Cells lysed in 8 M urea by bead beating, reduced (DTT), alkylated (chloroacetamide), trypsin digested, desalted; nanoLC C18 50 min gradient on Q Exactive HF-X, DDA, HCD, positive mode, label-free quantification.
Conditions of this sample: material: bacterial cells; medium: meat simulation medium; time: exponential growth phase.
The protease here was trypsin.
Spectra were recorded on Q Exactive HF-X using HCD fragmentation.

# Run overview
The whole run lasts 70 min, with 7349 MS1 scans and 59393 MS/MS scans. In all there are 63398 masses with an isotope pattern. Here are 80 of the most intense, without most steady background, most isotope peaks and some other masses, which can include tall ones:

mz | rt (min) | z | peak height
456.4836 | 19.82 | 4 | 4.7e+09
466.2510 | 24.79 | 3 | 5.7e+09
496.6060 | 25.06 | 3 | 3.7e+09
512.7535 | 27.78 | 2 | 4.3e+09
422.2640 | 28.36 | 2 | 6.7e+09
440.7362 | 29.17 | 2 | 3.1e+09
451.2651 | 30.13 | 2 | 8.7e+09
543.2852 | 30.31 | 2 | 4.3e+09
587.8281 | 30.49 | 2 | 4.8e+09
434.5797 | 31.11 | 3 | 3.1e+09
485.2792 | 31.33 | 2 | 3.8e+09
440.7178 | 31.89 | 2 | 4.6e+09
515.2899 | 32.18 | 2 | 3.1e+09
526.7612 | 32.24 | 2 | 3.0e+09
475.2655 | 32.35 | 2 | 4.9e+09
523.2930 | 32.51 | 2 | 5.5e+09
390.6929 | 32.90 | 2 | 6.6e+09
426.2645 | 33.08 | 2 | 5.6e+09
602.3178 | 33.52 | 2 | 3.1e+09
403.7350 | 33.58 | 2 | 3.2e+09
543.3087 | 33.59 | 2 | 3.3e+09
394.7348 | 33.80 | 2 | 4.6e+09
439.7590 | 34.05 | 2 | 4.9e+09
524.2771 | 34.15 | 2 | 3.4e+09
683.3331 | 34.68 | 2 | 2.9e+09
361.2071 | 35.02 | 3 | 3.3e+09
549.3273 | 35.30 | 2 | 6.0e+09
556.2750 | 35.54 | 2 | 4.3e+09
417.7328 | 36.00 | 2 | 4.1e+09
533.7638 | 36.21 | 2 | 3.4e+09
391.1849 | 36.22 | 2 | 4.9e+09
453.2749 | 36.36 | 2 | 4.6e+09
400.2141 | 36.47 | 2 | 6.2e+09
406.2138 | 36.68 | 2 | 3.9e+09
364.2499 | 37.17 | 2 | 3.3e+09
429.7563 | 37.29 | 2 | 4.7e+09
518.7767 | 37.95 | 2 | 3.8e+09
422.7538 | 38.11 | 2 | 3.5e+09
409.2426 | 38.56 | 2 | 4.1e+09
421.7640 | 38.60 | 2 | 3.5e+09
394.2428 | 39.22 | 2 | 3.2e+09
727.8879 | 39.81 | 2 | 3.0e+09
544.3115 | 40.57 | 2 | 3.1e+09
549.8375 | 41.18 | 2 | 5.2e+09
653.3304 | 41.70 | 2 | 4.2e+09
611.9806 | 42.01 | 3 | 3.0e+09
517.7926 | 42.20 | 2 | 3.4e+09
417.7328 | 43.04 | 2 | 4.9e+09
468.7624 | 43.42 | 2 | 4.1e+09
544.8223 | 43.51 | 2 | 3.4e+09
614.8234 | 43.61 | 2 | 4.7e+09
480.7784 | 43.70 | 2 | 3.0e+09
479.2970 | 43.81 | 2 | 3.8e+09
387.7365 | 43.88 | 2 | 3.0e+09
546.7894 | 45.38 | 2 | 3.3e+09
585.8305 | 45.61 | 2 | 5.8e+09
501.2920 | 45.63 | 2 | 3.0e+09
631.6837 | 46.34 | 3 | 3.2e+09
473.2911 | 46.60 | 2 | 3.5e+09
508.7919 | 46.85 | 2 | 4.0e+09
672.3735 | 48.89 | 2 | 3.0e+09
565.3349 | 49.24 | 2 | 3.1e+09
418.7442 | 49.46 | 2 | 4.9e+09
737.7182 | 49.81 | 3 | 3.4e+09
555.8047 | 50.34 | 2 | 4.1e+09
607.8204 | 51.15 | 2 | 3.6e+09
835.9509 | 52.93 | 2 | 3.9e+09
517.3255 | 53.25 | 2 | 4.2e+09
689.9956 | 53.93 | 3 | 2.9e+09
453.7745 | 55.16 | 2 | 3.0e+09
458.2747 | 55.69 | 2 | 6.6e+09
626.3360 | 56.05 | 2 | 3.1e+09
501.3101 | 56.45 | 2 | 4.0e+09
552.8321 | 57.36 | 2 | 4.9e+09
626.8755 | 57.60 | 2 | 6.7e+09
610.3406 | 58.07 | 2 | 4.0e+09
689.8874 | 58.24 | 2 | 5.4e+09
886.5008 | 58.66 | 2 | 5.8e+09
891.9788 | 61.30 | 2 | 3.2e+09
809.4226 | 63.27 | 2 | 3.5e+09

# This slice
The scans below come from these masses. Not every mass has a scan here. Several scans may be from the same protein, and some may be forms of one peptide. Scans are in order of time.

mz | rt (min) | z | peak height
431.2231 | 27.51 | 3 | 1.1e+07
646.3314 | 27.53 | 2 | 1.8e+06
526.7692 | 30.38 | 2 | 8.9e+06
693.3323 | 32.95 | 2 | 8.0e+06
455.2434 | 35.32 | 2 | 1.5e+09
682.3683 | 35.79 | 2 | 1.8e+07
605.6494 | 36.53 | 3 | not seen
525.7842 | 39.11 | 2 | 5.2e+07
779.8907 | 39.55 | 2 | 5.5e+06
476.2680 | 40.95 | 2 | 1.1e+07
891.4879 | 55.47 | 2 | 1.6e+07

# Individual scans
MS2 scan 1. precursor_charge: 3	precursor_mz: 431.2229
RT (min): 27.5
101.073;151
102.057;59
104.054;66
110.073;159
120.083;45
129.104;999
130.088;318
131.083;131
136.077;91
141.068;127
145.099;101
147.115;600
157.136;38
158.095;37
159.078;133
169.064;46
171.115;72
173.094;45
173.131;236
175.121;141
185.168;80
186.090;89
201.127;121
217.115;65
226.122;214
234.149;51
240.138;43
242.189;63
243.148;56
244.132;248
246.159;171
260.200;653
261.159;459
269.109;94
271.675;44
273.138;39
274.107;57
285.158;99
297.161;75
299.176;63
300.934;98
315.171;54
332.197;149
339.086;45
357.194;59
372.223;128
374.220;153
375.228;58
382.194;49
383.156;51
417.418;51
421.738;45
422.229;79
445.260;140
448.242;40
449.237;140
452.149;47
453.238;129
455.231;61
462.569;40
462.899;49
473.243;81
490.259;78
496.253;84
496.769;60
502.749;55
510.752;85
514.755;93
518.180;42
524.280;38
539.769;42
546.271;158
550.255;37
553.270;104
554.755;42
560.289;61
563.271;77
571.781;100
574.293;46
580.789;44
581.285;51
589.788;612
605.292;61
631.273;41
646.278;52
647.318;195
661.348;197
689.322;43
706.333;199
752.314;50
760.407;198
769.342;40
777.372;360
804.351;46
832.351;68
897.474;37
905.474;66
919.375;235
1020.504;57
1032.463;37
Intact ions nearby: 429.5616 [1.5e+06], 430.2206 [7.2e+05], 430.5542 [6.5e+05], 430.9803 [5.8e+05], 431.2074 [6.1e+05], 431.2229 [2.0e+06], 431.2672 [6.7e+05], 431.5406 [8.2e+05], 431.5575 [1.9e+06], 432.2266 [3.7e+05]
Putative peptide: ISADKATDDDIK (0.99)
Peak labels:
m/z 129.10: y1-H2O
m/z 260.20: y2
m/z 589.79: y11++
m/z 147.12: y1
m/z 777.37: y7
m/z 130.09: y1-NH3
m/z 173.13: a2
m/z 706.33: y6
m/z 546.27: y10++
m/z 453.24: y8++
m/z 201.13: b2
m/z 510.75: y9++
m/z 490.26: y4
m/z 905.47: y8
m/z 242.19: y2-H2O
m/z 375.23: y3
m/z 274.11: int SAD
m/z 1020.50: y9
m/z 315.17: int ADK
m/z 1032.46: b10

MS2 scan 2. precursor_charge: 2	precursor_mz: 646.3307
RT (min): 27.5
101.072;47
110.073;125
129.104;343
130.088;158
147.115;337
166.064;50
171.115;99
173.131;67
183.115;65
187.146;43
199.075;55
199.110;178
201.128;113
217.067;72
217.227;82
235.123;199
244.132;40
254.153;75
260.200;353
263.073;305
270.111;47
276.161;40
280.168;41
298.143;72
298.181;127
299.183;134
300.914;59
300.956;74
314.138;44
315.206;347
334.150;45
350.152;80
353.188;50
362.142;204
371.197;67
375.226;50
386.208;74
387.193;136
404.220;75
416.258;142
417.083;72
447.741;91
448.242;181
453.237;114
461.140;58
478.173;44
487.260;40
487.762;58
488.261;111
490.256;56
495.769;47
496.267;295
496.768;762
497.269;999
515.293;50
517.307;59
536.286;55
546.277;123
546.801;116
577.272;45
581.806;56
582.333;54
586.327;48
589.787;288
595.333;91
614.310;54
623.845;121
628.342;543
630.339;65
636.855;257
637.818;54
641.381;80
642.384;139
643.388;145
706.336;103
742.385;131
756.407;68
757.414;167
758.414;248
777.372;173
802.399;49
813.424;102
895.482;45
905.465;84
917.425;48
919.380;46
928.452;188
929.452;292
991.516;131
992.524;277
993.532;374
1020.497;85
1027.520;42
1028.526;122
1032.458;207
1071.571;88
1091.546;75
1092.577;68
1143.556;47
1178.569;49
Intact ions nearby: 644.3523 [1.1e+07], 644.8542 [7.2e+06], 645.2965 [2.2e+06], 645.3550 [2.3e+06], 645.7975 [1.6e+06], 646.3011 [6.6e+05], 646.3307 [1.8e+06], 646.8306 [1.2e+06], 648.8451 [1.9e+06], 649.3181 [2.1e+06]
Same neutral mass as scan 1, in a different charge state and at about the same time. Recurring here: that scan's y4, y6, y7, y8, y8++, y9, y10++ and y11++.
Putative peptide: ISADKATDDDIK (0.99)
Peak labels:
m/z 260.20: y2
m/z 129.10: y1-H2O
m/z 147.12: y1
m/z 589.79: y11++
m/z 1032.46: b10
m/z 777.37: y7
m/z 130.09: y1-NH3
m/z 387.19: b4
m/z 546.28: y10++
m/z 453.24: y8++
m/z 201.13: b2
m/z 706.34: y6
m/z 1020.50: y9
m/z 905.47: y8
m/z 1091.55: y10
m/z 254.15: b3-H2O
m/z 386.21: int ADKA
m/z 173.13: a2
m/z 183.12: b2-H2O
m/z 490.26: y4
m/z 637.82: precursor-NH3++
m/z 515.29: b5
m/z 375.23: y3
m/z 1178.57: y11
m/z 802.40: b8
m/z 917.43: b9
m/z 586.33: b6
Probable second peptide in the scan: M(ox)DVDANPDTPAK [z=2] - b2 263.07, y3 315.21, b3 362.14, y4 416.26, y6 628.34, y7 742.39, y8 813.42, y9 928.45, y10 1027.52

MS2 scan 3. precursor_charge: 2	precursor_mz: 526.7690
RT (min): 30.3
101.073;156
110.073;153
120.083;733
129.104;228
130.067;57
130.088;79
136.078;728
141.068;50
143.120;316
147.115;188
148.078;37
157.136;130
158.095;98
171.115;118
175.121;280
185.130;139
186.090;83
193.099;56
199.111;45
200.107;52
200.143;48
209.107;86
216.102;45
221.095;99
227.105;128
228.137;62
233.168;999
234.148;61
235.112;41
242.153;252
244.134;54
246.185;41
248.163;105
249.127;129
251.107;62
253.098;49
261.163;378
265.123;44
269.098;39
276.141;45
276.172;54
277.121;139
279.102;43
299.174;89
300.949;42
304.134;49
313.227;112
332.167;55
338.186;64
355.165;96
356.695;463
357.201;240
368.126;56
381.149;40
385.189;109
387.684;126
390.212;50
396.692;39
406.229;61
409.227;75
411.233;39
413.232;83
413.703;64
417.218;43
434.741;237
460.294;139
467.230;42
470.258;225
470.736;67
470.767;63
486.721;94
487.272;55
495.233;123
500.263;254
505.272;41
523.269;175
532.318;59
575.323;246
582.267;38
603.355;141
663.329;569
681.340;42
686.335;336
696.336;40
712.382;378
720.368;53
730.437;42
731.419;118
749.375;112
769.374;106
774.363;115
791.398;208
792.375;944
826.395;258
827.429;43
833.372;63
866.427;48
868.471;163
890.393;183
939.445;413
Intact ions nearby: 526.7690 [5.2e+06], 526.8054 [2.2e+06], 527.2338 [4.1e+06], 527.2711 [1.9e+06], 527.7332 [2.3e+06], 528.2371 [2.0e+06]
Putative peptide: IFEYSHTR (0.99)
Peak labels:
m/z 233.17: a2
m/z 792.38: y6
m/z 120.08: imm F
m/z 136.08: imm Y
m/z 663.33: y5
m/z 939.45: y7
m/z 261.16: b2
m/z 175.12: y1
m/z 500.26: y4
m/z 110.07: imm H
m/z 277.12: int FE
m/z 249.13: int FE-CO
m/z 387.68: y6-H2O++
m/z 774.36: y6-H2O
m/z 158.10: y1-NH3
m/z 413.23: y3
m/z 251.11: int YS
m/z 332.17: y5++
m/z 276.17: y2
m/z 390.21: b3
m/z 396.69: y6++
Probable second peptide in the scan: YGM(ox)YNAYR [z=2] - b2 221.10, y2 338.19, y3 409.23, y4 523.27, y5 686.34, y6 833.37, y7 890.39

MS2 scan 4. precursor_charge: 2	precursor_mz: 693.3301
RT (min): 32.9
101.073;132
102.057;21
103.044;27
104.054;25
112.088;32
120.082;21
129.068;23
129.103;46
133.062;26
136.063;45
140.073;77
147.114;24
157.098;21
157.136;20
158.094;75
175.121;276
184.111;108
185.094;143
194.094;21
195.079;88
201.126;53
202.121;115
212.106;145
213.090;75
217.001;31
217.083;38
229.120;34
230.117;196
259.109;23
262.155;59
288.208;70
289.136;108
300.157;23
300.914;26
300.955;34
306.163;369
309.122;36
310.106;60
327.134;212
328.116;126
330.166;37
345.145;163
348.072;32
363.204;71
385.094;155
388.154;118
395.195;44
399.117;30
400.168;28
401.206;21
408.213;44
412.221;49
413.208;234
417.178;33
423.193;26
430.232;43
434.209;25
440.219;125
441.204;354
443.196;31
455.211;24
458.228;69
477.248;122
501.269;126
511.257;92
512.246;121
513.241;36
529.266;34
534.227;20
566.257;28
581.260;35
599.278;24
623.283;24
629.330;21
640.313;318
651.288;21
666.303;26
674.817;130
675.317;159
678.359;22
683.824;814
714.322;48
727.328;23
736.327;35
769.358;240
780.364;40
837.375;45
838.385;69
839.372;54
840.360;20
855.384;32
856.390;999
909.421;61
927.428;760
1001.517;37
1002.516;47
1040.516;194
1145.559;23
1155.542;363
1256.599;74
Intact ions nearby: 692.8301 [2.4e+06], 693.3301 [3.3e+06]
Putative peptide: QTDLASEYNTSR with an M+1 precursor (0.99)
Peak labels:
m/z 856.39: y7
m/z 683.82: precursor-H2O++
m/z 927.43: y8
m/z 1155.54: y10
m/z 441.20: b4-NH3
m/z 640.31: y5
m/z 175.12: y1
m/z 769.36: y6
m/z 327.13: b3-H2O
m/z 230.12: b2
m/z 1040.52: y9
m/z 345.15: b3
m/z 212.11: b2-H2O
m/z 101.07: a1
m/z 328.12: b3-NH3
m/z 440.22: b4-H2O
m/z 477.25: y4
m/z 512.25: y9-NH3++
m/z 202.12: a2
m/z 511.26: b5-H2O
m/z 158.09: y1-NH3
m/z 213.09: b2-NH3
m/z 1256.60: y11
m/z 363.20: y3
m/z 838.39: y7-H2O
m/z 458.23: b4
m/z 909.42: y8-H2O
m/z 262.16: y2
m/z 839.37: y7-NH3
m/z 201.13: int DL-CO
m/z 430.23: a4
m/z 217.08: int TD
m/z 229.12: int DL
m/z 529.27: b5
m/z 112.09: imm R-NH3
m/z 455.21: y8-H2O++
m/z 599.28: b6-NH3
m/z 623.28: y5-NH3
m/z 300.16: int DLA
m/z 401.21: int TDLA
m/z 102.06: imm E

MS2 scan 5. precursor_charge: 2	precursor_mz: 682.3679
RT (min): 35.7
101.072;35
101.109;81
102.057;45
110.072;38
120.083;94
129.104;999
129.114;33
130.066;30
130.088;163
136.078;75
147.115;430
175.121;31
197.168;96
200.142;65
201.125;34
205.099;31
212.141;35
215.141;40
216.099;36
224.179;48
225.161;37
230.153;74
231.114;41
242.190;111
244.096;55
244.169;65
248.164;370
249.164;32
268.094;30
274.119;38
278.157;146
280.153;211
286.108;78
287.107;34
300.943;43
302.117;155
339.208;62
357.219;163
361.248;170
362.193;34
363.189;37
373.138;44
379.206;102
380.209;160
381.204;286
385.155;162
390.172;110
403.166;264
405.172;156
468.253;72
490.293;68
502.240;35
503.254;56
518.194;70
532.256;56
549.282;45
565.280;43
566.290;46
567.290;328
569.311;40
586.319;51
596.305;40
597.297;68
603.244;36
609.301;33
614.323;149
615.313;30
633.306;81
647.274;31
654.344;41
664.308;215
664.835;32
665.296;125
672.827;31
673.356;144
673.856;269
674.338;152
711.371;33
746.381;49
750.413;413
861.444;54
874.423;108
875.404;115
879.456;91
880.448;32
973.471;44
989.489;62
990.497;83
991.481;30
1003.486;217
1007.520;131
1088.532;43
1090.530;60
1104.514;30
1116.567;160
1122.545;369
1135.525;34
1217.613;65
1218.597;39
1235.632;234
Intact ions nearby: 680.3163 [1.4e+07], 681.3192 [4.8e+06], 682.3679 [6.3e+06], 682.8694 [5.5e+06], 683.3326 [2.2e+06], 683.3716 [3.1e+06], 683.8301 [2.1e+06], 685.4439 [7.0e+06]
Putative peptide: KLDQEPYELTK (0.99)
Peak labels:
m/z 129.10: y1-H2O
m/z 147.12: y1
m/z 750.41: y6
m/z 248.16: y2
m/z 1122.55: y9
m/z 673.86: precursor-NH3++
m/z 1235.63: y10
m/z 1003.49: b8
m/z 361.25: y3
m/z 130.09: y1-NH3
m/z 357.22: b3
m/z 1116.57: b9
m/z 614.32: b5
m/z 673.36: precursor-H2O++
m/z 1007.52: y8
m/z 242.19: b2
m/z 390.17: int EPY
m/z 879.46: y7
m/z 990.50: y8-NH3
m/z 101.11: a1
m/z 136.08: imm Y
m/z 230.15: y2-H2O
m/z 468.25: b4-NH3
m/z 597.30: b5-NH3
m/z 490.29: y4
m/z 1217.61: b10
m/z 339.21: b3-H2O
m/z 503.25: int PYEL
m/z 244.10: int DQ
m/z 861.44: y7-H2O
m/z 224.18: b2-H2O
m/z 102.06: imm E
m/z 373.14: int DQE
m/z 596.31: b5-H2O
m/z 215.14: int LT
m/z 1218.60: y10-NH3
m/z 225.16: b2-NH3
m/z 216.10: int DQ-CO
m/z 101.07: imm Q
m/z 502.24: b8++
m/z 711.37: b6

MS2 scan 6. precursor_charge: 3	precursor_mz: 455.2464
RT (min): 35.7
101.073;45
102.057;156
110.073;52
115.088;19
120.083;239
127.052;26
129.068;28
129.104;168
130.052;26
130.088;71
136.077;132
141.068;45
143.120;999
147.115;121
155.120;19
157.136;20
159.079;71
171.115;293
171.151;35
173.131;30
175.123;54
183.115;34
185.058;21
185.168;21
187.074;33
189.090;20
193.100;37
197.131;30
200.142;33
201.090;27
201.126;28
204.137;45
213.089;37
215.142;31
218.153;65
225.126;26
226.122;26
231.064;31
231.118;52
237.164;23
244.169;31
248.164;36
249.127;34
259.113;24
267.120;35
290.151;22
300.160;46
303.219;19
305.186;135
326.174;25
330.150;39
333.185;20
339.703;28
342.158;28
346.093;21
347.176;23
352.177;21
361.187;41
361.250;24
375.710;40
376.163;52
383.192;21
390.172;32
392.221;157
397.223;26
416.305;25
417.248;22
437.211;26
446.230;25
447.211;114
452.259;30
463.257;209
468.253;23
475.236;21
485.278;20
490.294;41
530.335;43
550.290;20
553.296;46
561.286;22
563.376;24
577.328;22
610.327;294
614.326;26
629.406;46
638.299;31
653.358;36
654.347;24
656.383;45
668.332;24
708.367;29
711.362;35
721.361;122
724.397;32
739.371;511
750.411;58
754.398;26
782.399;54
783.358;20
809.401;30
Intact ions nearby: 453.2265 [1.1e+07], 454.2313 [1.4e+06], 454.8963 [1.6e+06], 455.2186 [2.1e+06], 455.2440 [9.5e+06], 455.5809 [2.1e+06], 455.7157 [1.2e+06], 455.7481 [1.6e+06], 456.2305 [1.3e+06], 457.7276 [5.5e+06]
The same neutral mass as scan 5, in a different charge state and at about the same time. Recurring here: scan 5's b5, y1, y2, y3, y4 and y6.
Putative peptide: KLDQEPYELTK (0.90)
Peak labels:
m/z 129.10: y1-H2O
m/z 102.06: imm E
m/z 136.08: imm Y
m/z 147.12: y1
m/z 130.09: y1-NH3
m/z 750.41: y6
m/z 101.07: imm Q
m/z 490.29: y4
m/z 375.71: y6++
m/z 248.16: y2
m/z 653.36: y5
m/z 614.33: b5
m/z 361.25: y3
m/z 468.25: b4-NH3
m/z 485.28: b4
Probable second peptide in the scan: GIEFASSAK [z=2] - b2 171.12, y2 218.15, b3 300.16, y3 305.19, y4 392.22, y5 463.26, y6 610.33, y7 739.37

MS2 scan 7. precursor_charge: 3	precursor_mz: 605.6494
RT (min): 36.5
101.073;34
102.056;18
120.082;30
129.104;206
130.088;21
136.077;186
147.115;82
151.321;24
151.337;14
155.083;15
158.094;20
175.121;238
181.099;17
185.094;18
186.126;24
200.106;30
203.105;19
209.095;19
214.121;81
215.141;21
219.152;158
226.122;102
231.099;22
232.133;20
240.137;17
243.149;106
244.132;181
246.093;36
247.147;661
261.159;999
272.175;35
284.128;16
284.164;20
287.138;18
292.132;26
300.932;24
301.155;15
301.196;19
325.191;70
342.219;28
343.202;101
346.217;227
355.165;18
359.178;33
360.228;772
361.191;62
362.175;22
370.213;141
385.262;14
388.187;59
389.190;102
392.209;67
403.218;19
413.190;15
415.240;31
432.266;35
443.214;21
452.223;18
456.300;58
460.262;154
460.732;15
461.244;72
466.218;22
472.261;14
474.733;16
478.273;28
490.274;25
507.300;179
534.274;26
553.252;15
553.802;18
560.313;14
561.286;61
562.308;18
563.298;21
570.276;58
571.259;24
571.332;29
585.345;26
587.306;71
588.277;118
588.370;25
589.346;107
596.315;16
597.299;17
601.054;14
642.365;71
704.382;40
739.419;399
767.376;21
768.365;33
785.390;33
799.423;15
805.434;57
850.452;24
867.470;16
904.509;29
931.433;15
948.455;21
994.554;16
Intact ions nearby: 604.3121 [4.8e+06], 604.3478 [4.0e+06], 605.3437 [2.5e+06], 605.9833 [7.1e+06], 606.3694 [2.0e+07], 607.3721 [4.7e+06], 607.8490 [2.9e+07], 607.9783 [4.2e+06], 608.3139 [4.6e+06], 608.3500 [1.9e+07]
Putative peptide: QKIEDGNYQPGEALPR (0.99)
Peak labels:
m/z 739.42: y7
m/z 175.12: y1
m/z 136.08: imm Y
m/z 370.21: y7++
m/z 642.37: y6
m/z 456.30: y4
m/z 272.18: y2
m/z 101.07: a1
m/z 785.39: b7
m/z 768.37: b7-NH3
m/z 120.08: b2-H2O++
m/z 585.35: y5
m/z 850.45: y8-NH3
m/z 466.22: b8-NH3++
m/z 767.38: b7-H2O
m/z 948.46: b8
m/z 158.09: y1-NH3
m/z 102.06: imm E
m/z 597.30: b5-NH3
m/z 240.14: b2-NH3
m/z 474.73: b8++
m/z 867.47: y8
m/z 596.32: b5-H2O
m/z 931.43: b8-NH3
m/z 385.26: y3

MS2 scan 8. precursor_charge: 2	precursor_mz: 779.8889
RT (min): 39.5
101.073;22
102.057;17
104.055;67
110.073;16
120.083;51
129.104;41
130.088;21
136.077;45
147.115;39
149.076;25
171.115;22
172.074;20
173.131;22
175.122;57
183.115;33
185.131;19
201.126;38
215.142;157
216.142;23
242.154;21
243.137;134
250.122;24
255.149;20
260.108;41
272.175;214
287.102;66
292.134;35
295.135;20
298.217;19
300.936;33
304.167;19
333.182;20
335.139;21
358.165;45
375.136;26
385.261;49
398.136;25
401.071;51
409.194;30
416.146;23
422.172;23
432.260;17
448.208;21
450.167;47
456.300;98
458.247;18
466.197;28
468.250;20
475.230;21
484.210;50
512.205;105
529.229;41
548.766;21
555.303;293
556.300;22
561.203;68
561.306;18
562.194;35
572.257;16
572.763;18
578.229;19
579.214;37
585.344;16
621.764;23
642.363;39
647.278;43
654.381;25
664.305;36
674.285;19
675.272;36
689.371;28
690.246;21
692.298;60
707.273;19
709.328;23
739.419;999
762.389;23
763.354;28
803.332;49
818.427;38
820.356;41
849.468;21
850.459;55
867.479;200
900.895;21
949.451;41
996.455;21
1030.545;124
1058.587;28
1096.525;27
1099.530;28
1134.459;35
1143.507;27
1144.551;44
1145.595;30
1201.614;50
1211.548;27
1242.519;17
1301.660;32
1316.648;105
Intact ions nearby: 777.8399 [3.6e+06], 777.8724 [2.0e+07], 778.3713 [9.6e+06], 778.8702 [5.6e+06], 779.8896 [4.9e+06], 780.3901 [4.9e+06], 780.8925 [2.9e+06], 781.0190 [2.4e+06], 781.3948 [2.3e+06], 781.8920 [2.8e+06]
Relative to scan 7, the neutral mass is about 256.16 Da lighter. Recurring here: that scan's y1, y2, y3, y4, y5, y6, y7 and y8. Shifted by that mass: that scan's b7 to 529.23 (b5 here), b8 to 692.30 (b6 here).
Putative peptide: IEDGNYQPGEALPR (0.99)
Peak labels:
m/z 739.42: y7
m/z 272.18: y2
m/z 867.48: y8
m/z 215.14: a2
m/z 243.14: b2
m/z 1030.55: y9
m/z 1316.65: y12
m/z 512.21: b5-NH3
m/z 456.30: y4
m/z 287.10: int DGN
m/z 692.30: b6
m/z 175.12: y1
m/z 850.46: y8-NH3
m/z 1201.61: y11
m/z 803.33: b7-NH3
m/z 385.26: y3
m/z 450.17: int DGNY
m/z 358.17: b3
m/z 136.08: imm Y
m/z 529.23: b5
m/z 820.36: b7
m/z 642.36: y6
m/z 664.31: a6
m/z 675.27: b6-NH3
m/z 292.13: int YQ
m/z 416.15: int EDGN
m/z 101.07: imm Q
m/z 335.14: int GNY
m/z 849.47: y8-H2O
m/z 468.25: int PGEAL
m/z 172.07: int GN
m/z 255.15: y2-NH3
m/z 674.29: b6-H2O
m/z 185.13: int AL
m/z 102.06: imm E
m/z 585.34: y5

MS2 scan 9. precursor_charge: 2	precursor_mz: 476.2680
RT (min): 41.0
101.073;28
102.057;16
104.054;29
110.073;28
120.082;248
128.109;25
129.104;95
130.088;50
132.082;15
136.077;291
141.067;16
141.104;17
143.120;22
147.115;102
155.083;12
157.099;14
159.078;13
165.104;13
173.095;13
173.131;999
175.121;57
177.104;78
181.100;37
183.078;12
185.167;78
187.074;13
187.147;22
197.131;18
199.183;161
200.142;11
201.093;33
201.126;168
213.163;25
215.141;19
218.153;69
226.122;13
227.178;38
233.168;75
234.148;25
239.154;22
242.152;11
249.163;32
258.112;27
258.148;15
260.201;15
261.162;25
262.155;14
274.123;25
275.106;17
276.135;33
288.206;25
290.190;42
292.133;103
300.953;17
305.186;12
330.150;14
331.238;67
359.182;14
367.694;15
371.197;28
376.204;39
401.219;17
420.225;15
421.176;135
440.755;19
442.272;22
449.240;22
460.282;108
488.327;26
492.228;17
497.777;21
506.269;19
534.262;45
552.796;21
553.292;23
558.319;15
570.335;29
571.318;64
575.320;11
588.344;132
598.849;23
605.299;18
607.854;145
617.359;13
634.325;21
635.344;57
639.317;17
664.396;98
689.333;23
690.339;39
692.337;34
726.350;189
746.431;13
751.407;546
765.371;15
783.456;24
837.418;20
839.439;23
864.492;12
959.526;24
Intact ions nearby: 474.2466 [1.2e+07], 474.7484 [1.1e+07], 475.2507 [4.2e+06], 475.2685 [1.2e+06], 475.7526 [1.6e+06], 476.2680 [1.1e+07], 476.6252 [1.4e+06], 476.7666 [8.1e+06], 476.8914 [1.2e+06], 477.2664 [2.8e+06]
Putative peptide: SLYQEIAK (0.99)
Peak labels:
m/z 173.13: a2
m/z 751.41: y6
m/z 136.08: imm Y
m/z 201.13: b2
m/z 421.18: int YQE
m/z 588.34: y5
m/z 460.28: y4
m/z 292.13: int YQ
m/z 147.12: y1
m/z 129.10: y1-H2O
m/z 218.15: y2
m/z 331.24: y3
m/z 571.32: y5-NH3
m/z 130.09: y1-NH3
m/z 534.26: int LYQE
m/z 376.20: y6++
m/z 570.34: y5-H2O
m/z 101.07: imm Q
m/z 371.20: int QEI
m/z 258.11: int QE
m/z 442.27: y4-H2O
m/z 102.06: imm E
m/z 367.69: y6-NH3++
m/z 864.49: y7
m/z 200.14: y2-H2O

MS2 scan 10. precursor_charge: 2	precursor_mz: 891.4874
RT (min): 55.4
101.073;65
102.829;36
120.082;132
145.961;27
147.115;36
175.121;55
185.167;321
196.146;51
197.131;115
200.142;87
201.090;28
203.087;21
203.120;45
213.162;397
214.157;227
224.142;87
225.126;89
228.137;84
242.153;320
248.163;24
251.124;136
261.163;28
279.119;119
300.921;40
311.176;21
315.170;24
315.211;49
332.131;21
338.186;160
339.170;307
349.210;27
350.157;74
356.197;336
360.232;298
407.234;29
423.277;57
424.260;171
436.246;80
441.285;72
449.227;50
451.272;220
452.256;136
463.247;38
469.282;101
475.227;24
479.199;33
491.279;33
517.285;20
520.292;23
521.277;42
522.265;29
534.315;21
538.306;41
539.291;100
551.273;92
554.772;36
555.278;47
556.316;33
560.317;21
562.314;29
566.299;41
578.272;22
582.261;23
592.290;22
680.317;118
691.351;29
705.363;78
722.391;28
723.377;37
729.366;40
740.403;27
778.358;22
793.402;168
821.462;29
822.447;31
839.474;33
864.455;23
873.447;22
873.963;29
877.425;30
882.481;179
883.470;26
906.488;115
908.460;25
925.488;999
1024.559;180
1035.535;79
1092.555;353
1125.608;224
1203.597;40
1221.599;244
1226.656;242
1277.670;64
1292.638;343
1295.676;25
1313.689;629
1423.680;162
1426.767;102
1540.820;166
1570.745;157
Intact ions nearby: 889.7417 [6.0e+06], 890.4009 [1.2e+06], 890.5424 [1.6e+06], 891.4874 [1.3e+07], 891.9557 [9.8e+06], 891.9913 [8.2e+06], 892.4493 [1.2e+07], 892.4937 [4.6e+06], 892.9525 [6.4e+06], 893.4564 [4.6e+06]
Putative peptide: QLNISTTVPVYDIYR (0.99)
Peak labels:
m/z 925.49: y7
m/z 1313.69: y11
m/z 356.20: b3
m/z 242.15: b2
m/z 339.17: b3-NH3
m/z 1226.66: y10
m/z 214.16: a2
m/z 1125.61: y9
m/z 451.27: y3
m/z 1024.56: y8
m/z 882.48: precursor-H2O++
m/z 1540.82: y13
m/z 338.19: y2
m/z 452.26: b4-NH3
m/z 197.13: int VP
m/z 1426.77: y12
m/z 469.28: b4
m/z 539.29: b5-NH3
m/z 225.13: b2-NH3
m/z 224.14: b2-H2O
m/z 200.14: int LN-CO
m/z 228.14: int LN
m/z 441.29: a4
m/z 101.07: a1
m/z 175.12: y1
m/z 538.31: b5-H2O
m/z 566.30: y4
m/z 729.37: y5
m/z 463.25: y7++
m/z 839.47: b8-H2O
m/z 556.32: b5
m/z 740.40: b7-H2O
m/z 1295.68: y11-H2O
m/z 908.46: y7-NH3
m/z 475.23: int PVYD
m/z 315.17: int NIS
Probable second peptide in the scan: VIFMAEGEILEDSTTK [z=2] - y1 147.12, b2 213.16, y2 248.16, y3 349.21, b3 360.23, y4 436.25, y5 551.27, b5 562.31, y6 680.32, b6 691.35, y7 793.40, b8 877.43, y8 906.49, y9 1035.54, y10 1092.56, y11 1221.60, y12 1292.64, y13 1423.68, y14 1570.75

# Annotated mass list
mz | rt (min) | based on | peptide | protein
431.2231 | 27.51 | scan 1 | ISADKATDDDIK | GntR family transcriptional regulator (A0A9Q3SY10)
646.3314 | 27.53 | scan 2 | ISADKATDDDIK | GntR family transcriptional regulator (A0A9Q3SY10)
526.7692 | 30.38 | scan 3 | IFEYSHTR | GntR family transcriptional regulator (A0A9Q3SY10)
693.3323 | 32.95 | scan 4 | QTDLASEYNTSR with an M+1 precursor | GntR family transcriptional regulator (A0A9Q3SY10)
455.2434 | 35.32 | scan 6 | KLDQEPYELTK | GntR family transcriptional regulator (A0A9Q3SY10)
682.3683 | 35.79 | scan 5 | KLDQEPYELTK | GntR family transcriptional regulator (A0A9Q3SY10)
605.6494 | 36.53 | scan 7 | QKIEDGNYQPGEALPR | GntR family transcriptional regulator (A0A9Q3SY10)
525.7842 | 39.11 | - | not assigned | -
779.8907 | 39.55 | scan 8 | IEDGNYQPGEALPR | GntR family transcriptional regulator (A0A9Q3SY10)
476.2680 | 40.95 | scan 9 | SLYQEIAK | GntR family transcriptional regulator (A0A9Q3SY10)
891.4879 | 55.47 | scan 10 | QLNISTTVPVYDIYR | GntR family transcriptional regulator (A0A9Q3SY10)

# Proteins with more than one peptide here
- Scans 1, 2, 3, 4, 5, 6, 7, 8, 9 and 10: 8 peptides of GntR family transcriptional regulator (C122C_1045, A0A9Q3SY10). These scans cover residues 2-9, 13-40, 113-127, 130-140, 179-190 and 214-221 of its 238 residues.